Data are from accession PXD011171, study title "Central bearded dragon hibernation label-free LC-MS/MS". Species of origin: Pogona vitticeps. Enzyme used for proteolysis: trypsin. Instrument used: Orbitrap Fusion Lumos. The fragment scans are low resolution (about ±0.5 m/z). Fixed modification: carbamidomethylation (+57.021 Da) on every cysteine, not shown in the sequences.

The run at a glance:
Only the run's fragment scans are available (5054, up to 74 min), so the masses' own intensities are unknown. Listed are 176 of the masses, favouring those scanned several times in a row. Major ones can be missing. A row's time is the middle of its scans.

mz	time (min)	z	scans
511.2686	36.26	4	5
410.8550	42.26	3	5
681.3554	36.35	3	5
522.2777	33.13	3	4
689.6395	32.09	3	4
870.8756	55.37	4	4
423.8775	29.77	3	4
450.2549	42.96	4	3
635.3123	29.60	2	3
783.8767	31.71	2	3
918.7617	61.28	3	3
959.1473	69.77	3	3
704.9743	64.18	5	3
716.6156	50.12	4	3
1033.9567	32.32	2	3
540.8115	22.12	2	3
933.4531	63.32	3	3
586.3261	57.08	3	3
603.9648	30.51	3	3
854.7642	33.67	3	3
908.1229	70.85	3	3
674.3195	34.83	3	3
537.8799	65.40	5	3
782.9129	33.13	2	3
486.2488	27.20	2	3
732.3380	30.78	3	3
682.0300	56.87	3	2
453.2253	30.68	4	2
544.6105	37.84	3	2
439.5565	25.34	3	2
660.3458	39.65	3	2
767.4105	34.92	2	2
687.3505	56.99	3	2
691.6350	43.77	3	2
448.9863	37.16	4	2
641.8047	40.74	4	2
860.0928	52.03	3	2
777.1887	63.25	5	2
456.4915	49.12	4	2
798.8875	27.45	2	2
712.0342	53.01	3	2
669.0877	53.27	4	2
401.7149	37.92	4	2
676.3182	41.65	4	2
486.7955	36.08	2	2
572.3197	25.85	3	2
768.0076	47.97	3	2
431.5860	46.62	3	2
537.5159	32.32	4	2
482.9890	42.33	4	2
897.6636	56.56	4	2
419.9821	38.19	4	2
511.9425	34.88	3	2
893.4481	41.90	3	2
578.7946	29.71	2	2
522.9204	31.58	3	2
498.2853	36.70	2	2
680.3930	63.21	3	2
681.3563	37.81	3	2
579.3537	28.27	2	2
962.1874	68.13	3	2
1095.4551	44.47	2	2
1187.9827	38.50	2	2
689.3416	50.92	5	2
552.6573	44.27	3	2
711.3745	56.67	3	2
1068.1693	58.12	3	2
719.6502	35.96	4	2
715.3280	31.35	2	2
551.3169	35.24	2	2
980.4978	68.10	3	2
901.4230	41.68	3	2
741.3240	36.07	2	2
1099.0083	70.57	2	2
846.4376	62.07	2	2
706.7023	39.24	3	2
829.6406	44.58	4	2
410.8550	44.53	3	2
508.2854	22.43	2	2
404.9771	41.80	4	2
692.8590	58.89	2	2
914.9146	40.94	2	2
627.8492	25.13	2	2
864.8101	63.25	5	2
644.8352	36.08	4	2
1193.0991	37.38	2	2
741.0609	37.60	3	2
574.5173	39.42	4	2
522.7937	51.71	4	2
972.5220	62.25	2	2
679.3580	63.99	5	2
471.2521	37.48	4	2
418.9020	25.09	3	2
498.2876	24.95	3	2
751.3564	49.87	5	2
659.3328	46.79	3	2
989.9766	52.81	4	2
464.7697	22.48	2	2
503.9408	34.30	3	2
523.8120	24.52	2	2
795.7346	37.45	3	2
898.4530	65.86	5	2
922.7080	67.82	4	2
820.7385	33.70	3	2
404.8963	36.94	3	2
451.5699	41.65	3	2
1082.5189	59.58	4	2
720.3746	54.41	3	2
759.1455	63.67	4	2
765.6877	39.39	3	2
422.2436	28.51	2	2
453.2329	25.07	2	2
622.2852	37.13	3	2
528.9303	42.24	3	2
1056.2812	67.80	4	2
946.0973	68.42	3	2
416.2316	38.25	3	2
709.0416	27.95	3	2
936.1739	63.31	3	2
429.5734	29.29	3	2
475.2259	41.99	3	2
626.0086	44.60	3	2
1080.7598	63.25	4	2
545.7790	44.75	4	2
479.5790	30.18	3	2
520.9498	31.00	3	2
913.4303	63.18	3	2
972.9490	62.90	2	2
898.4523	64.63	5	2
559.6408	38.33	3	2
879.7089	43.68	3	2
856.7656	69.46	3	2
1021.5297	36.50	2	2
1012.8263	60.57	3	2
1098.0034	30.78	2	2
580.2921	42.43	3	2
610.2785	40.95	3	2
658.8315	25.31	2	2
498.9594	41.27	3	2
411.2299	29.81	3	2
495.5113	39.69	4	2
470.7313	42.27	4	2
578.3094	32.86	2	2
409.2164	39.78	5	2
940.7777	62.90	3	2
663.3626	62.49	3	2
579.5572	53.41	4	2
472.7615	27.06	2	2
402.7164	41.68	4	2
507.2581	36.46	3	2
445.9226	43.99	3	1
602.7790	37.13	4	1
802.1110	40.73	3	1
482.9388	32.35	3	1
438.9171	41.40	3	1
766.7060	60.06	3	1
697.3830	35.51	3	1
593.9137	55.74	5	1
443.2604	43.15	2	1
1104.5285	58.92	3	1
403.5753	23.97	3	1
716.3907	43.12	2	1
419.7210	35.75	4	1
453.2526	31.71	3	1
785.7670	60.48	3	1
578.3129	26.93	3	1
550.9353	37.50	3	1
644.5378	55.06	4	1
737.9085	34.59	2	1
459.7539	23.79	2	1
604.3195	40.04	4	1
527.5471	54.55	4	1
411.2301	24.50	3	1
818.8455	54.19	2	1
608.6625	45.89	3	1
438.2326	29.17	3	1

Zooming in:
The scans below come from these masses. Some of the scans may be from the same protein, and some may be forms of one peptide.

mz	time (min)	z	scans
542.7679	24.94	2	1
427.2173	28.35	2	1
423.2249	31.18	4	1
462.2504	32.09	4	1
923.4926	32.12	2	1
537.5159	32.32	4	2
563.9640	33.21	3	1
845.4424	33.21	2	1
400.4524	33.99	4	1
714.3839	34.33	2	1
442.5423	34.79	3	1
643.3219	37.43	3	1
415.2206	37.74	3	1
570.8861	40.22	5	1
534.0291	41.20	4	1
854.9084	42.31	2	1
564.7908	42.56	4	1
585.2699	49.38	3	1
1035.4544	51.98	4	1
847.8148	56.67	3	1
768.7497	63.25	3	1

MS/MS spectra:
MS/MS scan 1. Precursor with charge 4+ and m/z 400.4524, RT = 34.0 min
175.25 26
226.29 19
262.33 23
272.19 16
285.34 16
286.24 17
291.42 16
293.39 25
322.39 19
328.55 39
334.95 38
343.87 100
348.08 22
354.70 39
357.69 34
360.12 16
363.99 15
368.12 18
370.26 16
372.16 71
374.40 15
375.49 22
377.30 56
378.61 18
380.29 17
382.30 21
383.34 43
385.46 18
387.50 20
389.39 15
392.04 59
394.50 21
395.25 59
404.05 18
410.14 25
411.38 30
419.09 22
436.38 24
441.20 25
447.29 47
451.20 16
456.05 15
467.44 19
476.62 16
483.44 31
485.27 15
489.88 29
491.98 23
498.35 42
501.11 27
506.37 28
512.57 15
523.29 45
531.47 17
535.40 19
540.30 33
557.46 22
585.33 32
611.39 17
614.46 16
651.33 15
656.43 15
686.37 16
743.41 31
Labelled peaks: y(1) at 175.25, y(5)++ at 293.39, b(3) or y(7)++ at 372.16, y(3) at 411.38, y(8)++ at 436.38, y(4) at 498.35, y(9)++ at 501.11, y(10)++ at 557.46, y(5) at 585.33, y(11)++ at 614.46, y(6) at 656.43, y(7) at 743.41
Peptide: NQENLEKSASSHVR, probability 99%
Source protein: Uncharacterized protein C1orf21 homolog (C4H1orf21, A0A6J0TXJ7)

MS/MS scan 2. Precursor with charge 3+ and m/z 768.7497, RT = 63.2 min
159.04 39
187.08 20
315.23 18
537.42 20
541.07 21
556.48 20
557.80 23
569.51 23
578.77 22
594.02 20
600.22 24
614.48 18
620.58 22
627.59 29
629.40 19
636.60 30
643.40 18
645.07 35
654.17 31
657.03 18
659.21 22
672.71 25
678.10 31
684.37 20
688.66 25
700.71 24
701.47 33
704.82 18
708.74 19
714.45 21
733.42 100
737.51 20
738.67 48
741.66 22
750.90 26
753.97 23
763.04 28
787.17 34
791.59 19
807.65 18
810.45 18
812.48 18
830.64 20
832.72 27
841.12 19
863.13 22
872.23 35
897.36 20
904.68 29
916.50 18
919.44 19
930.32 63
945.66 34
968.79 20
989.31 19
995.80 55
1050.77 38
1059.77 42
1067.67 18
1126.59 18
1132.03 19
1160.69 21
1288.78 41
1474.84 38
Labelled peaks: Imm-W at 159.04, b(2) at 187.08, b(3) at 315.23, y(5) or y(10)++ at 537.42, b(6)-H2O at 600.22, y(18)+++ at 620.58, y(13)++ at 645.07, b(7)-NH3 at 714.45, y(7) at 733.42, precursor-H2O+++ at 763.04, b(8)-H2O at 812.48, y(18)++ at 930.32, y(9) at 945.66, y(19)++ at 995.80, y(20)-H2O++ at 1050.77, y(20)++ at 1059.77, b(11)-H2O at 1126.59, y(11) at 1160.69, y(13) at 1288.78, y(14) at 1474.84
Peptide: SVQMDGLVWGASKLVPVGYGIK, probability 99%
Source protein: Elongation factor 1-delta (LOC110070155, A0A6J0SAQ1)

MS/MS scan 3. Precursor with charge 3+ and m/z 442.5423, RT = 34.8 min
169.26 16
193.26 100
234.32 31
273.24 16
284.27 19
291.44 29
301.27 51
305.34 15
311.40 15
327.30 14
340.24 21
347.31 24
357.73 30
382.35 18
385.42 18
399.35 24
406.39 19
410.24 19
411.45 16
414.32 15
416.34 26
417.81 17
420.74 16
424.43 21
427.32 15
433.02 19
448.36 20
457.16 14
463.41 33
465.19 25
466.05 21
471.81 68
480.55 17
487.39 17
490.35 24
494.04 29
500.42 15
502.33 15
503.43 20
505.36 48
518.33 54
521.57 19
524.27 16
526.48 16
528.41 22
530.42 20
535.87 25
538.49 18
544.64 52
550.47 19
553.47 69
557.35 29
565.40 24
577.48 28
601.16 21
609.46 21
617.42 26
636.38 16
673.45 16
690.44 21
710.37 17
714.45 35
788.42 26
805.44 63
Labelled peaks: a(2) at 193.26, y(2) at 234.32, y(3) or b(6)++ at 347.31, y(4) at 448.36, y(9)++ at 471.81, y(5)-H2O at 487.39, b(9)++ at 490.35, y(5) at 505.36, y(10)++ at 553.47, b(5) at 636.38, y(7) at 690.44, y(8) at 805.44
Peptide: GYYHDGQGTLSK, probability 99%
Source protein: Myelin basic protein (MBP, A0ABM5GB16)

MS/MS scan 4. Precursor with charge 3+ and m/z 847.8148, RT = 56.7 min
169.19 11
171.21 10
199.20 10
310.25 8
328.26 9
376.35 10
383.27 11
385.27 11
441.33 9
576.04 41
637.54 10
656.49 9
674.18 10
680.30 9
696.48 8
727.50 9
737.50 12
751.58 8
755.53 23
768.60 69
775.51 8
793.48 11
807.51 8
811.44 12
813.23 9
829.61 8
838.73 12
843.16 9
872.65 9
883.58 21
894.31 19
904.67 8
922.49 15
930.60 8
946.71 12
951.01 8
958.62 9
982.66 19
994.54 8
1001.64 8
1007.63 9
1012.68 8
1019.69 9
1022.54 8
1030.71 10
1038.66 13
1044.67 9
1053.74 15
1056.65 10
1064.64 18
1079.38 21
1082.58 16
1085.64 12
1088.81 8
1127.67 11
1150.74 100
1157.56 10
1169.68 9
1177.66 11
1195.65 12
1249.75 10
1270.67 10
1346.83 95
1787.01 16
Labelled peaks: a(2) at 171.21, b(2) at 199.20, b(4) at 385.27, y(11)++ at 576.04, b(7) at 656.49, y(13)++ at 674.18, b(14)++ at 696.48, b(8)-H2O at 737.50, y(7)-NH3 at 751.58, b(8) at 755.53, y(7) at 768.60, y(8) at 883.58, y(17)++ at 894.31, y(9) at 982.66, y(20)++ at 1030.71, y(10) at 1053.74, b(11)-H2O at 1064.64, y(21)++ at 1079.38, b(11) at 1082.58, y(11) at 1150.74, b(12)-H2O at 1177.66, b(12) at 1195.65, y(12) at 1249.75, y(13) at 1346.83, y(17) at 1787.01
Peptide: VVGEPSSVPETIPVPAVDPALIKAR, probability 99%
Source protein: Centrosomal protein of 170 kDa protein B isoform X1 (CEP170B, A0ABM5FBR9)

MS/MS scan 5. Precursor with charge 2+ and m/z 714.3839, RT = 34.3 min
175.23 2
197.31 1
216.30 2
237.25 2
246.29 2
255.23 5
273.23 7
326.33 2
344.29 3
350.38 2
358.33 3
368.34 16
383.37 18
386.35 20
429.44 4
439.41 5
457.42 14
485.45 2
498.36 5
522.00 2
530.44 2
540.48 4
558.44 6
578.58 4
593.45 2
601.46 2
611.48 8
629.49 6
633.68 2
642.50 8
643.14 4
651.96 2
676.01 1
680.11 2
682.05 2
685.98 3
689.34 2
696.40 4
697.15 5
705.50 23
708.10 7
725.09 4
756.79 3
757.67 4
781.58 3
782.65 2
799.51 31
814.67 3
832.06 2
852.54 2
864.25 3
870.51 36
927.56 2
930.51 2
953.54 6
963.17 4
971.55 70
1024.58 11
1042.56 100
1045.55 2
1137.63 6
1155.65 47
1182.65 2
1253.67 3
Labelled peaks: y(1) at 175.23, y(2) at 246.29, b(3)-H2O at 255.23, b(3) at 273.23, a(4) at 358.33, b(4)-H2O at 368.34, y(3) at 383.37, b(4) at 386.35, a(5) at 429.44, b(5)-H2O at 439.41, b(5) at 457.42, y(4) at 498.36, y(10)++ at 522.00, b(6)-H2O at 540.48, b(6) at 558.44, y(11)++ at 578.58, y(5) at 611.48, b(7) at 629.49, y(12)++ at 642.50, y(13)++ at 685.98, precursor-H2O++ at 705.50, y(7)-H2O at 781.58, y(7)-H2O M+1 at 782.65, y(7) at 799.51, y(8)-H2O at 852.54, y(8) at 870.51, b(10) at 930.51, y(9)-H2O at 953.54, y(9) at 971.55, y(10)-H2O at 1024.58, y(10) at 1042.56, y(11)-H2O at 1137.63, y(11) at 1155.65, b(13) at 1253.67
Peptide: GSKLATASTIDHAR, probability 99%
Source protein: Myelin basic protein (MBP, A0ABM5GB16)

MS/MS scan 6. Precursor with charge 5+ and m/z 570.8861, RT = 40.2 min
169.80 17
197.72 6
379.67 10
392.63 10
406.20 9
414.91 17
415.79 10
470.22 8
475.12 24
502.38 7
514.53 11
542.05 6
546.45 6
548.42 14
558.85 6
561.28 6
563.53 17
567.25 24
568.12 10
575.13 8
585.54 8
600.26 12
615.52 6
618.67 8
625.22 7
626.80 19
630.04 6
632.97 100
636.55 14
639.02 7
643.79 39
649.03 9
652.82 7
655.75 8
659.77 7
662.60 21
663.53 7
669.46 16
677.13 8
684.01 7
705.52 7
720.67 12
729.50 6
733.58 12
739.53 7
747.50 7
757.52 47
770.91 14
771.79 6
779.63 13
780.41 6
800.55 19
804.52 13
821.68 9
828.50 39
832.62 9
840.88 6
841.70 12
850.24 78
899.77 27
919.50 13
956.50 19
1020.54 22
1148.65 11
Labelled peaks: nothing assigned
Peptide: no peptide assigned

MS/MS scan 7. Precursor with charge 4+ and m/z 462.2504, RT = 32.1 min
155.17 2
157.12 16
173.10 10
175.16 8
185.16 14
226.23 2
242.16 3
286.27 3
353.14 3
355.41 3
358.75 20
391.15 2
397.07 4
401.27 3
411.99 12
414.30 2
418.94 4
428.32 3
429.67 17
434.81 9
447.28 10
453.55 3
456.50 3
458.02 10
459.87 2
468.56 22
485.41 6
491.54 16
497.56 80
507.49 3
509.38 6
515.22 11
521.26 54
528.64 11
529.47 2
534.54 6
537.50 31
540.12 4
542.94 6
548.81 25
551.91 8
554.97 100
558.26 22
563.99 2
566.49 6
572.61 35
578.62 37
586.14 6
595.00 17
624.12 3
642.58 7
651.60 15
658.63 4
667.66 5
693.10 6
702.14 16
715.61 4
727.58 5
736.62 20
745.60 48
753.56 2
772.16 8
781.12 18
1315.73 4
Labelled peaks: a(2) or y(1)-H2O at 157.12, y(1) at 175.16, b(2) at 185.16, b(3) at 286.27, y(6)++ at 355.41, y(9)+++ at 358.75, y(10)+++ at 397.07, y(3) at 428.32, y(11)+++ at 434.81, precursor-H2O++++ at 458.02, y(8)-H2O++ at 459.87, y(12)+++ or y(8)++ at 468.56, b(10)++ at 491.54, y(13)+++ at 497.56, y(4) at 515.22, y(14)+++ at 521.26, y(9)-H2O++ or y(9)-NH3++ at 528.64, y(9)++ at 537.50, y(15)-H2O+++ at 548.81, y(15)+++ at 554.97, b(16)+++ at 558.26, y(5) or y(16)-H2O+++ at 572.61, y(16)+++ at 578.62, y(10)++ at 595.00, y(11)++ at 651.60, y(12)++ at 702.14, y(13)-H2O++ at 736.62, y(13)++ at 745.60, y(14)-H2O++ at 772.16, y(14)++ at 781.12
Peptide: LATASTIDHARHGSPRR, probability 99%
Source protein: Myelin basic protein (MBP, A0ABM5GB16)

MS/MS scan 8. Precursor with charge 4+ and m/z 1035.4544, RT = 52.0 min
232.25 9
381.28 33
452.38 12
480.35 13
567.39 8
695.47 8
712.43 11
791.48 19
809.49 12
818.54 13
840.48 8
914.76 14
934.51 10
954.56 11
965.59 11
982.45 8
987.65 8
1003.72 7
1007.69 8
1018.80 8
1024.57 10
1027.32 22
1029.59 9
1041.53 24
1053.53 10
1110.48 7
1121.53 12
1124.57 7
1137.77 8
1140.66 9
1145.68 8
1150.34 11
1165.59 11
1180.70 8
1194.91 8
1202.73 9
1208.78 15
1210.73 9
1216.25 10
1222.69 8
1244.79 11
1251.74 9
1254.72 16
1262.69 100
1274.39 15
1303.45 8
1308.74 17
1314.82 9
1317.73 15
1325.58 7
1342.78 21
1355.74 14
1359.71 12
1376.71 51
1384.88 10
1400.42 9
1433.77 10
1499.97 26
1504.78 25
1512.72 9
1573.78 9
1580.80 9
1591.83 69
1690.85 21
Labelled peaks: b(3) at 232.25, y(6)-NH3 at 695.47, y(6) at 712.43, b(13)++ at 818.54, y(7) at 840.48, y(8) at 954.56, y(26)+++ at 982.45, y(9) at 1041.53, b(18)++ at 1053.53, y(10) at 1140.66, b(20)++ at 1145.68, y(21)++ at 1180.70, b(22)++ at 1274.39, y(33)+++ at 1303.45, b(23)-H2O++ at 1308.74, b(23)++ at 1317.73, y(12) at 1342.78, b(25)-H2O++ at 1433.77, b(26)++ at 1499.97
Peptide: SGSFIQECREDYYSGGRLPSQESYSDVSNQSFSESR, probability 90%
Source protein: Prickle-like protein 2 isoform X1 (PRICKLE2, A0A6J0UNF3)

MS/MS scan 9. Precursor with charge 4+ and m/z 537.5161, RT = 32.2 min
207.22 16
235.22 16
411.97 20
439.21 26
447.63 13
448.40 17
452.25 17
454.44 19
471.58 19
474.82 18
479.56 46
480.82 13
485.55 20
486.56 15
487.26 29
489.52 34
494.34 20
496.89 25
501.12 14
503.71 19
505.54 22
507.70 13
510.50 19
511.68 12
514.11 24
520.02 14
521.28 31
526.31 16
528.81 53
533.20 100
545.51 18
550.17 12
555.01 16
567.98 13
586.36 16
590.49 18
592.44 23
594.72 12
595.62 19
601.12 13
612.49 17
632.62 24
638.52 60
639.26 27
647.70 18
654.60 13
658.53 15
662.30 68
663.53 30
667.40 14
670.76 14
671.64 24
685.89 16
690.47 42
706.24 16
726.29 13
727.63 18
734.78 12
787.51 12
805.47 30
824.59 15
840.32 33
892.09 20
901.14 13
Relative to scan 3, the neutral mass is about 821.43 Da heavier. Recurring here: that scan's y(4), y(7) and y(8). Shifted by that mass, divided by the ion's charge: scan 3's b(9)++ to 901.14 (b(16)++ here).
Labelled peaks: a(2) at 207.22, b(2) at 235.22, b(7)++ at 411.97, y(4) at 448.40, precursor-H2O++++ at 533.20, y(17)+++ at 638.52, y(18)+++ at 662.30, y(7) at 690.47, y(13)++ at 727.63, y(8) at 805.47, y(15)++ at 824.59, b(16)++ at 901.14
Peptide: YAHKGHKGYYHDGQGTLSK, probability 99%
Source protein: Myelin basic protein (MBP, A0ABM5GB16)

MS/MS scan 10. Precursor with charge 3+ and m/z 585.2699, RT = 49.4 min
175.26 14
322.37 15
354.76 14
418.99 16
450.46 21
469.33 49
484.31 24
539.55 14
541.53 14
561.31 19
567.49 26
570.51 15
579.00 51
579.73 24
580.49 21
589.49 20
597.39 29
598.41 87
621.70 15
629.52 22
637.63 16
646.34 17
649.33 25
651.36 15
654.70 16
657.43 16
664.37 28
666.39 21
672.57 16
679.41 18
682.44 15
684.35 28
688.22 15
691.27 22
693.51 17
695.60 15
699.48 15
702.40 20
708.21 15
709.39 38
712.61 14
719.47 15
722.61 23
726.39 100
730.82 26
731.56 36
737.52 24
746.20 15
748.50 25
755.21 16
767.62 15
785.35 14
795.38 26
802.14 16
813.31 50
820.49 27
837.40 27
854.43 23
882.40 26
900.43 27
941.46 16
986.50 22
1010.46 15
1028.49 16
Labelled peaks: y(1) at 175.26, y(2) at 322.37, y(3) at 469.33, b(4) at 484.31, b(10)++ at 579.00, b(5) at 597.39, y(4) at 598.41, b(6)-H2O at 666.39, b(6) at 684.35, y(5)-NH3 at 709.39, y(5) at 726.39, b(7)-H2O at 795.38, b(7) at 813.31, y(6)-NH3 at 837.40, y(6) at 854.43, b(8)-H2O at 882.40, b(8) at 900.43, y(7) at 941.46, b(9)-H2O at 1010.46, b(9) at 1028.49
Peptide: TNMHISESQQEFFR, probability 99%
Source protein: Uncharacterized protein C1orf21 homolog (C4H1orf21, A0A6J0TXJ7)

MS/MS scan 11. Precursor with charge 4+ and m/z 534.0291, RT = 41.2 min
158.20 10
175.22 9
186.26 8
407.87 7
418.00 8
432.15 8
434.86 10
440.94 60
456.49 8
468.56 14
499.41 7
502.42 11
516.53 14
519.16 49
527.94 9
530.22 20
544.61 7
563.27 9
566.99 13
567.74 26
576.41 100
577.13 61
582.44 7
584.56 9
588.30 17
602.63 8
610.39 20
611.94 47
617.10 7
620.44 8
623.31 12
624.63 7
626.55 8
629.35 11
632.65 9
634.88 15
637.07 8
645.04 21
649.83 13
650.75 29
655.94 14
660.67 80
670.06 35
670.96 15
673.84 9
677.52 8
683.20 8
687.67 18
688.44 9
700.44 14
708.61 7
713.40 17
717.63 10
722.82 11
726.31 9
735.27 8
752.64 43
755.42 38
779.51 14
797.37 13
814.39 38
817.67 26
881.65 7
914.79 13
Labelled peaks: a(2) or y(1)-NH3 at 158.20, y(1) at 175.22, b(2) at 186.26, b(7)++ at 407.87, y(7)++ at 418.00, y(12)+++ at 440.94, b(8)++ at 456.49, y(8)++ at 468.56, y(14)+++ at 502.42, y(9)++ at 519.16, y(10)++ at 576.41, y(16)+++ at 588.30, y(11)++ at 611.94, b(5) at 629.35, y(12)++ at 660.67, b(13)-H2O++ at 670.06, y(18)+++ at 673.84, b(6)-NH3 at 683.20, b(6) at 700.44, y(13)-H2O++ at 708.61, y(13)++ at 717.63, y(14)++ at 752.64, b(7)-NH3 at 797.37, b(7) at 814.39, y(15)++ at 817.67, y(16)++ at 881.65
Peptide: NAWKEANPADTTGRPHLVR, probability 99%
Source protein: Myelin basic protein (MBP, A0ABM5GB16)

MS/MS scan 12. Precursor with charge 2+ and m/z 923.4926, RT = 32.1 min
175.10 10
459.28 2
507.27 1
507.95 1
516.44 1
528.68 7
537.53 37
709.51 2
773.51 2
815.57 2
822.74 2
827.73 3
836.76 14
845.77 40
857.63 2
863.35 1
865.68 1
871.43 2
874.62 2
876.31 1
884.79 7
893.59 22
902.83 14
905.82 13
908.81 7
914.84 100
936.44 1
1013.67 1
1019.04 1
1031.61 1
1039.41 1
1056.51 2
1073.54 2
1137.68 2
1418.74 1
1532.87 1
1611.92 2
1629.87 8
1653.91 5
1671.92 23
Labelled peaks: y(1) at 175.10, y(9)++ at 537.53, y(6) at 709.51, b(8) at 773.51, y(15)-H2O++ at 822.74, b(16)-H2O++ at 827.73, b(16)++ at 836.76, b(9)-NH3 at 893.59, precursor-H2O++ at 914.84, y(9) at 1073.54, b(11) at 1137.68, b(14) at 1418.74, b(16)-H2O at 1653.91, b(16) at 1671.92
Peptide: LATASTIDHARHGSPRR, probability 90%
Source protein: Myelin basic protein (MBP, A0ABM5GB16)

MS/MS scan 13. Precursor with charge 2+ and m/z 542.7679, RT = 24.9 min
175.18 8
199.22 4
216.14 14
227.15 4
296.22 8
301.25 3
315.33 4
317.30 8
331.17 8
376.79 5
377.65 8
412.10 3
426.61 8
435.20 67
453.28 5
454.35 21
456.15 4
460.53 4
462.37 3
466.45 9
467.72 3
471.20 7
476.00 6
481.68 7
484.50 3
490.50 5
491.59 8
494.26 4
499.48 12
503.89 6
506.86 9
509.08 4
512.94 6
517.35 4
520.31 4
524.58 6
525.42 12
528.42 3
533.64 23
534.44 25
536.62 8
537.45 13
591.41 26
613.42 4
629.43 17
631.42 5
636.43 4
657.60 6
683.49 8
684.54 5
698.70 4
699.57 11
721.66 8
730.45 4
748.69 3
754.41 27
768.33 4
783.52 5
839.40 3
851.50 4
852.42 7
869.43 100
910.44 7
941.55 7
Labelled peaks: y(1) at 175.18, b(2)-NH3 at 199.22, b(2) at 216.14, y(5)++ at 296.22, y(3) at 317.30, b(3) at 331.17, y(6)++ at 377.65, y(7)++ at 435.20, y(4) at 454.35, b(4) at 494.26, y(8)++ at 499.48, precursor-H2O++ at 533.64, y(5) at 591.41, b(5) at 631.42, y(6) at 754.41, b(6) at 768.33, b(7) at 839.40, y(7)-H2O at 851.50, y(7)-NH3 at 852.42, y(7) at 869.43, b(8) at 910.44
Peptide: SKDYHHAAR, probability 99%
Source protein: Myelin basic protein (MBP, A0ABM5GB16)

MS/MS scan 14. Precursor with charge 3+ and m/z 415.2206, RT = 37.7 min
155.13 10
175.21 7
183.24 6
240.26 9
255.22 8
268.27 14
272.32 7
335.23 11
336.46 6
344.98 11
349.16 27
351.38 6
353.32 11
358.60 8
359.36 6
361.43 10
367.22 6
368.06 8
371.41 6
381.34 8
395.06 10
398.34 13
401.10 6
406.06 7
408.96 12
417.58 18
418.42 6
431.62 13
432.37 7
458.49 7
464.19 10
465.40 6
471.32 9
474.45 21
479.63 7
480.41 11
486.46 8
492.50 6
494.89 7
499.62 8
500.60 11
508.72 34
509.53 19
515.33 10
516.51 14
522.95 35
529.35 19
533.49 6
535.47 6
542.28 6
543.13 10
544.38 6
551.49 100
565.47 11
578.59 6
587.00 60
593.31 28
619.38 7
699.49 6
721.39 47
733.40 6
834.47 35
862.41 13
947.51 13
Labelled peaks: y(1) at 175.21, y(2) at 335.23, y(8)+++ at 349.16, y(5)++ at 361.43, y(3) at 464.19, y(7)++ at 474.45, y(8)++ at 522.95, b(10)++ at 535.47, y(9)++ at 551.49, y(10)++ at 587.00, y(4) at 593.31, y(5) at 721.39, y(6) at 834.47, y(7) at 947.51
Peptide: AAGPLLKEECR, probability 99%
Source protein: ADP-ribose glycohydrolase MACROD1 isoform X1 (MACROD1, A0ABM5F3R2)

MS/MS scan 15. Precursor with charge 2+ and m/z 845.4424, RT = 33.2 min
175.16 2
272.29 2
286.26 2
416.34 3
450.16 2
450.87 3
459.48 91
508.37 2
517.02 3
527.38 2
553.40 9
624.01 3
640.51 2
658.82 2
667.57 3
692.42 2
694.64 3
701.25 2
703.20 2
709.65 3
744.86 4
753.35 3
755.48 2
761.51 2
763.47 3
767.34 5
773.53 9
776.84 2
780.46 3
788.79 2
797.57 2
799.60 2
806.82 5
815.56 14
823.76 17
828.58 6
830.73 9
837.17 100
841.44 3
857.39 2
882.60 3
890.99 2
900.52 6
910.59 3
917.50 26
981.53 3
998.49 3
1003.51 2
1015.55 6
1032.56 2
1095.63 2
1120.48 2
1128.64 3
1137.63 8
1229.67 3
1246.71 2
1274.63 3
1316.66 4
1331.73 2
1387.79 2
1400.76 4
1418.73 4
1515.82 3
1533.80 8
Against scan 12, the neutral mass is about 156.10 Da lighter. Recurring here: that scan's b(8), b(11), b(14) and y(1). Shifted by that mass, divided by the ion's charge: scan 12's b(16) to 1515.82 (b(15) here), y(6) to 553.40 (y(5) here), y(9) to 917.50 (y(8) here), y(9)++ to 459.48 (y(8)++ here).
Labelled peaks: y(1) at 175.16, y(2) at 272.29, b(3) at 286.26, y(8)++ at 459.48, y(9)++ at 517.02, b(6)-H2O at 527.38, y(5) at 553.40, y(11)++ at 624.01, y(12)++ at 667.57, y(6)-NH3 at 692.42, y(14)++ at 753.35, b(8)-H2O at 755.48, y(7)-NH3 at 763.47, b(8) at 773.53, y(7) at 780.46, y(8)-NH3 at 900.52, b(9) at 910.59, y(8) at 917.50, b(10) at 981.53, y(9)-NH3 at 1015.55, y(9) at 1032.56, y(10)-NH3 at 1128.64, b(11) at 1137.63, y(11)-NH3 at 1229.67, b(12) at 1274.63, y(12)-NH3 at 1316.66, b(13) at 1331.73, b(14)-H2O at 1400.76, b(14) at 1418.73, b(15) at 1515.82
Peptide: LATASTIDHARHGSPR, probability 99%
Source protein: Myelin basic protein (MBP, A0ABM5GB16)

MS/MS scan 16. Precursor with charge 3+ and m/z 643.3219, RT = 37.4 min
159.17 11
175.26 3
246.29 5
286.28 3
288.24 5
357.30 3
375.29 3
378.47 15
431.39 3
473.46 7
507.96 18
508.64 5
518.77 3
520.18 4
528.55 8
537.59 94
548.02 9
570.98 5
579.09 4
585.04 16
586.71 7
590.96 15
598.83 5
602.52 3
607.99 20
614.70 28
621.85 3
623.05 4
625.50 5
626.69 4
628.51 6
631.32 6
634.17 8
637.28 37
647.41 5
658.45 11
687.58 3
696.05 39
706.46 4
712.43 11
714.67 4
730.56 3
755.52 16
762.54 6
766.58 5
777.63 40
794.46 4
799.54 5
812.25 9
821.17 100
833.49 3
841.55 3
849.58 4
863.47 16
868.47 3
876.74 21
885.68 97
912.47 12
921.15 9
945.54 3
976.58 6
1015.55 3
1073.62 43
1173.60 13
Labelled peaks: b(2) at 159.17, y(1) at 175.26, y(2) at 246.29, b(3) at 288.24, y(7)++ at 378.47, y(14)+++ at 548.02, y(10)++ at 570.98, y(15)+++ at 590.96, y(11)++ or y(16)+++ at 614.70, precursor-H2O+++ at 637.28, y(6) at 658.45, y(12)++ at 696.05, y(7) at 755.52, y(13)++ or b(14)++ at 777.63, y(14)-H2O++ at 812.25, y(14)++ at 821.17, y(15)-H2O++ at 876.74, y(15)++ at 885.68, y(16)++ at 921.15, b(10) at 1173.60
Peptide: SAESYYSTRKPPVSEAR, probability 99%
Source protein: Centrosomal protein of 170 kDa protein B isoform X1 (CEP170B, A0ABM5FBR9)

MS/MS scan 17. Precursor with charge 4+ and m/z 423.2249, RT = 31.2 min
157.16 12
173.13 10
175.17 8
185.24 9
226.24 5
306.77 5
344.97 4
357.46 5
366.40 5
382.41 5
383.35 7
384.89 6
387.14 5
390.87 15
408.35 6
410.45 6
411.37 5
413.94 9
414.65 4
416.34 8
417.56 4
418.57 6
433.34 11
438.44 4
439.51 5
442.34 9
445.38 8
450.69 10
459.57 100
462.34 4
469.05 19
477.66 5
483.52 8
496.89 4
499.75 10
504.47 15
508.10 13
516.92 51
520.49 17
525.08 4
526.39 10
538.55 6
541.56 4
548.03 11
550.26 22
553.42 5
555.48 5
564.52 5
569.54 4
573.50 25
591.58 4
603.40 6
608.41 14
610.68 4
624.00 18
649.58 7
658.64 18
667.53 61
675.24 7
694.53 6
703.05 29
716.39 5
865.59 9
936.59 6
Same neutral mass as scan 15, at another charge, but 2 min earlier. Recurring here: scan 15's y(1), y(5), y(8)++, y(9)++, y(11)++ and y(12)++.
Labelled peaks: a(2) or y(1)-H2O at 157.16, y(1) at 175.17, b(2) at 185.24, y(7)++ at 390.87, y(4) or y(11)+++ at 416.34, y(8)++ at 459.57, y(13)+++ at 469.05, y(9)++ at 516.92, y(15)+++ at 526.39, y(5) at 553.42, b(11)++ at 569.54, y(10)++ at 573.50, y(11)++ at 624.00, y(12)++ at 667.53, y(13)++ at 703.05
Peptide: LATASTIDHARHGSPR, probability 99%
Source protein: Myelin basic protein (MBP, A0ABM5GB16)

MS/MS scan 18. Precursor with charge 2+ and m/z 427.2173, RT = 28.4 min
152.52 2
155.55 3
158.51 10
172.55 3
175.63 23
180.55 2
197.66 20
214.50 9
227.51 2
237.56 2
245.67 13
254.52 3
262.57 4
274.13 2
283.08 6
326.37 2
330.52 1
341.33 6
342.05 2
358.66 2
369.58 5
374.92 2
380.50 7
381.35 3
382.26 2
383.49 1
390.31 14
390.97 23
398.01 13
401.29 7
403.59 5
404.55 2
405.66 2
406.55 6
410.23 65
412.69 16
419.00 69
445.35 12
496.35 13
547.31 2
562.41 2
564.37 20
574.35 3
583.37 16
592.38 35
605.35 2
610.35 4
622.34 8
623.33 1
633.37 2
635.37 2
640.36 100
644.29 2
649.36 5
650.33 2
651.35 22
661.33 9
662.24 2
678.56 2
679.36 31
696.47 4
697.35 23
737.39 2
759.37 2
Labelled peaks: b(4)-NH3 at 341.33, b(5) at 445.35, y(4) at 496.35, a(6) at 564.37, b(6)-H2O at 574.35, y(5) at 583.37, b(6) at 592.38, y(6)-H2O at 622.34, y(6) at 640.36, b(7)-H2O at 661.33, b(7)-H2O M+1 at 662.24, b(7) at 679.36
Peptide: GRGSSFSR, probability 99%
Source protein: Myelin basic protein (MBP, A0ABM5GB16)

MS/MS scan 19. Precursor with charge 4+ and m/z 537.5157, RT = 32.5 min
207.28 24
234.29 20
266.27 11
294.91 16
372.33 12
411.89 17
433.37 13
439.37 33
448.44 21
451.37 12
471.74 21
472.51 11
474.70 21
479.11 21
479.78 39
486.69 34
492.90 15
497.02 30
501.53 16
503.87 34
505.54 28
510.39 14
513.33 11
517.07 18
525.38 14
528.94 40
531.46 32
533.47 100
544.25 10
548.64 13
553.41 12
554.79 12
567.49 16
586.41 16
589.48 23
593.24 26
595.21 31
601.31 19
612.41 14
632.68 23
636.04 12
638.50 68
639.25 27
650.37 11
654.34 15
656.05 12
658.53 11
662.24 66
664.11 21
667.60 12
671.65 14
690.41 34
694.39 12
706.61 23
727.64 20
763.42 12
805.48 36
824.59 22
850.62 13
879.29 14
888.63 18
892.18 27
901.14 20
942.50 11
The same precursor as scan 9 and at about the same time. Shared peaks include that scan's b(7)++, b(16)++, y(7), y(8), y(13)++, y(15)++, y(17)+++ and y(18)+++.
Labelled peaks: y(2) at 234.29, b(3) at 372.33, b(7)++ at 411.89, y(4) or b(11)+++ at 448.44, y(9)++ at 471.74, b(12)+++ at 486.69, y(5) at 505.54, y(10)++ at 553.41, y(17)+++ at 638.50, y(18)+++ at 662.24, y(7) at 690.41, b(6) at 694.39, y(13)++ at 727.64, y(8) at 805.48, y(15)++ at 824.59, b(15)++ at 850.62, y(16)++ at 888.63, b(16)++ at 901.14, y(9) at 942.50
Peptide: YAHKGHKGYYHDGQGTLSK, probability 99%
Source protein: Myelin basic protein (MBP, A0ABM5GB16)

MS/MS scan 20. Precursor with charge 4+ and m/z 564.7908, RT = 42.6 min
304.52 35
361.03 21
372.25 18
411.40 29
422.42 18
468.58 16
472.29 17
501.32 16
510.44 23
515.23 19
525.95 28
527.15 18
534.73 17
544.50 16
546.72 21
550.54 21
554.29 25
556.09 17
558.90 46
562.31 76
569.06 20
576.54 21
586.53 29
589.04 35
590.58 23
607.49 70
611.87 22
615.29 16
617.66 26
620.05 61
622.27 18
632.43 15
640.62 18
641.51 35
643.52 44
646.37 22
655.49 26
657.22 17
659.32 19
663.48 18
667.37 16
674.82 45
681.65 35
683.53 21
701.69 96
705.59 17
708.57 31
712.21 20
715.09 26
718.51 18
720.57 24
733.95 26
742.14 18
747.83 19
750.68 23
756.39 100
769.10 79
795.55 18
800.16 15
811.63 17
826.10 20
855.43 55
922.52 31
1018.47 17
Labelled peaks: y(5)++ at 304.52, y(6)++ at 361.03, b(3) at 372.25, y(3) at 411.40, y(4) at 510.44, y(10)++ at 576.54, y(5) at 607.49, y(11)++ at 620.05, b(6) at 641.51, y(12)++ at 701.69, y(6) at 720.57, b(7) at 756.39, b(14)++ at 769.10, b(8) at 855.43, y(8) at 922.52, b(9) at 1018.47
Peptide: RQSPGDDVYSTKSDLPVHVR, probability 99%
Source protein: Centrosomal protein of 170 kDa protein B isoform X1 (CEP170B, A0ABM5FBR9)

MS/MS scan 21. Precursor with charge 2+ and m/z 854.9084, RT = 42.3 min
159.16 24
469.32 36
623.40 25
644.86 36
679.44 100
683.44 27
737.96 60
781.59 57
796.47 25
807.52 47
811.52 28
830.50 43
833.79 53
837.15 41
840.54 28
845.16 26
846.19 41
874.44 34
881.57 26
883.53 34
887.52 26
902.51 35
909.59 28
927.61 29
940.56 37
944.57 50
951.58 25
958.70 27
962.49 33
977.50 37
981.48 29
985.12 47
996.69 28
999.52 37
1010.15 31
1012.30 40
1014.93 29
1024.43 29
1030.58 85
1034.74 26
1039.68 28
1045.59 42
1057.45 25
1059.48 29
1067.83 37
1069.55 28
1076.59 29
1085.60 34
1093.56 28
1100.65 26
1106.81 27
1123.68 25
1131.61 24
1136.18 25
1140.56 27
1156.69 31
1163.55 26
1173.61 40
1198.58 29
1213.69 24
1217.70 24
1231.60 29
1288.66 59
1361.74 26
Labelled peaks: Imm-W at 159.16, y(13)++ at 644.86, y(7) at 679.44, y(14)++ at 737.96, y(15)++ at 781.59, y(8) at 807.52, precursor-H2O++ at 846.19, b(8) at 902.51, y(9)-NH3 at 927.61, y(9) at 944.57, b(9) at 1030.58, y(10) at 1045.59, b(11) at 1198.58, y(12)-H2O at 1213.69, y(12) at 1231.60, y(13) at 1288.66, b(12) at 1361.74
Peptide: FSWGGETHKPAYGSGK, probability 99%
Source protein: Myelin basic protein (MBP, A0ABM5GB16)

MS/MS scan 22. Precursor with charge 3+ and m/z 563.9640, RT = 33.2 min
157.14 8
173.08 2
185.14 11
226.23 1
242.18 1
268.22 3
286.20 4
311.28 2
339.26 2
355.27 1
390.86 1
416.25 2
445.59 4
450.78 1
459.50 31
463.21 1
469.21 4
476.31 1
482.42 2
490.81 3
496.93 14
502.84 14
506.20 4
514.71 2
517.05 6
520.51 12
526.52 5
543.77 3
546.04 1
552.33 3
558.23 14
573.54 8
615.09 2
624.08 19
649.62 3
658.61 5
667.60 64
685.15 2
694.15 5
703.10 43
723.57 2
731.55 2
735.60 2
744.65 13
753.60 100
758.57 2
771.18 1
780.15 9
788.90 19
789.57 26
Same neutral mass as scan 15, in a different charge state and at about the same time. The peaks in common include scan 15's b(3), y(8)++, y(9)++, y(11)++, y(12)++ and y(14)++.
Labelled peaks: a(2) or y(1)-H2O at 157.14, b(2) at 185.14, b(3)-H2O at 268.22, b(3) at 286.20, y(8)++ at 459.50, y(14)-H2O+++ or y(14)-NH3+++ at 496.93, y(14)+++ at 502.84, y(9)++ at 517.05, y(15)+++ at 526.52, precursor-H2O+++ at 558.23, y(10)++ at 573.54, y(11)++ at 624.08, y(12)++ at 667.60, y(13)++ at 703.10, y(14)-H2O++ at 744.65, y(14)++ at 753.60, y(15)-H2O++ or y(7) at 780.15, y(15)++ at 788.90
Peptide: LATASTIDHARHGSPR, probability 99%
Source protein: Myelin basic protein (MBP, A0ABM5GB16)

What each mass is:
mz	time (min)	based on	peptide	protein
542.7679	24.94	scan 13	SKDYHHAAR	MBP
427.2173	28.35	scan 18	GRGSSFSR	MBP
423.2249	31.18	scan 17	LATASTIDHARHGSPR	MBP
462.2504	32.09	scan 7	LATASTIDHARHGSPRR	MBP
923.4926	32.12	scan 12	LATASTIDHARHGSPRR	MBP
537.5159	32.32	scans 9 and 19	YAHKGHKGYYHDGQGTLSK	MBP
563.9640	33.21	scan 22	LATASTIDHARHGSPR	MBP
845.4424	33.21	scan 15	LATASTIDHARHGSPR	MBP
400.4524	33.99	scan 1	NQENLEKSASSHVR	C4H1orf21
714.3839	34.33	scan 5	GSKLATASTIDHAR	MBP
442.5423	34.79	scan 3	GYYHDGQGTLSK	MBP
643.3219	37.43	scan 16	SAESYYSTRKPPVSEAR	CEP170B
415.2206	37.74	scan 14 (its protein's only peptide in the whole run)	AAGPLLKEECR	MACROD1 (rests on one peptide)
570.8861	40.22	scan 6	unlabelled	-
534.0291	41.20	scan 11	NAWKEANPADTTGRPHLVR	MBP
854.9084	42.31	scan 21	FSWGGETHKPAYGSGK	MBP
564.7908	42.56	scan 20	RQSPGDDVYSTKSDLPVHVR	CEP170B
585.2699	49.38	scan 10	TNMHISESQQEFFR	C4H1orf21
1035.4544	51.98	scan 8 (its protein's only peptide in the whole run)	SGSFIQECREDYYSGGRLPSQESYSDVSNQSFSESR	PRICKLE2 (rests on one peptide)
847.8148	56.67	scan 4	VVGEPSSVPETIPVPAVDPALIKAR	CEP170B
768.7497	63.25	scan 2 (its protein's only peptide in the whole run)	SVQMDGLVWGASKLVPVGYGIK	Elongation factor 1-delta (A0A6J0SAQ1) (rests on one peptide)

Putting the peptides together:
- Scans 1 and 10: 2 peptides of Uncharacterized protein C1orf21 homolog (C4H1orf21, A0A6J0TXJ7). These scans cover residues 59-72 and 88-101 of its 121 residues.
- Scans 3, 5, 7, 9, 11, 12, 13, 15, 17, 18, 19, 21 and 22: 9 peptides of Myelin basic protein (MBP, A0ABM5GB16). These scans cover residues 76-94, 146-165, 202-210, 253-276 and 282-300 of its 322 residues.
- Scans 4, 16 and 20: 3 peptides of Centrosomal protein of 170 kDa protein B isoform X1 (CEP170B, A0ABM5FBR9). These scans cover residues 333-352, 553-577 and 1260-1276 of its 1658 residues.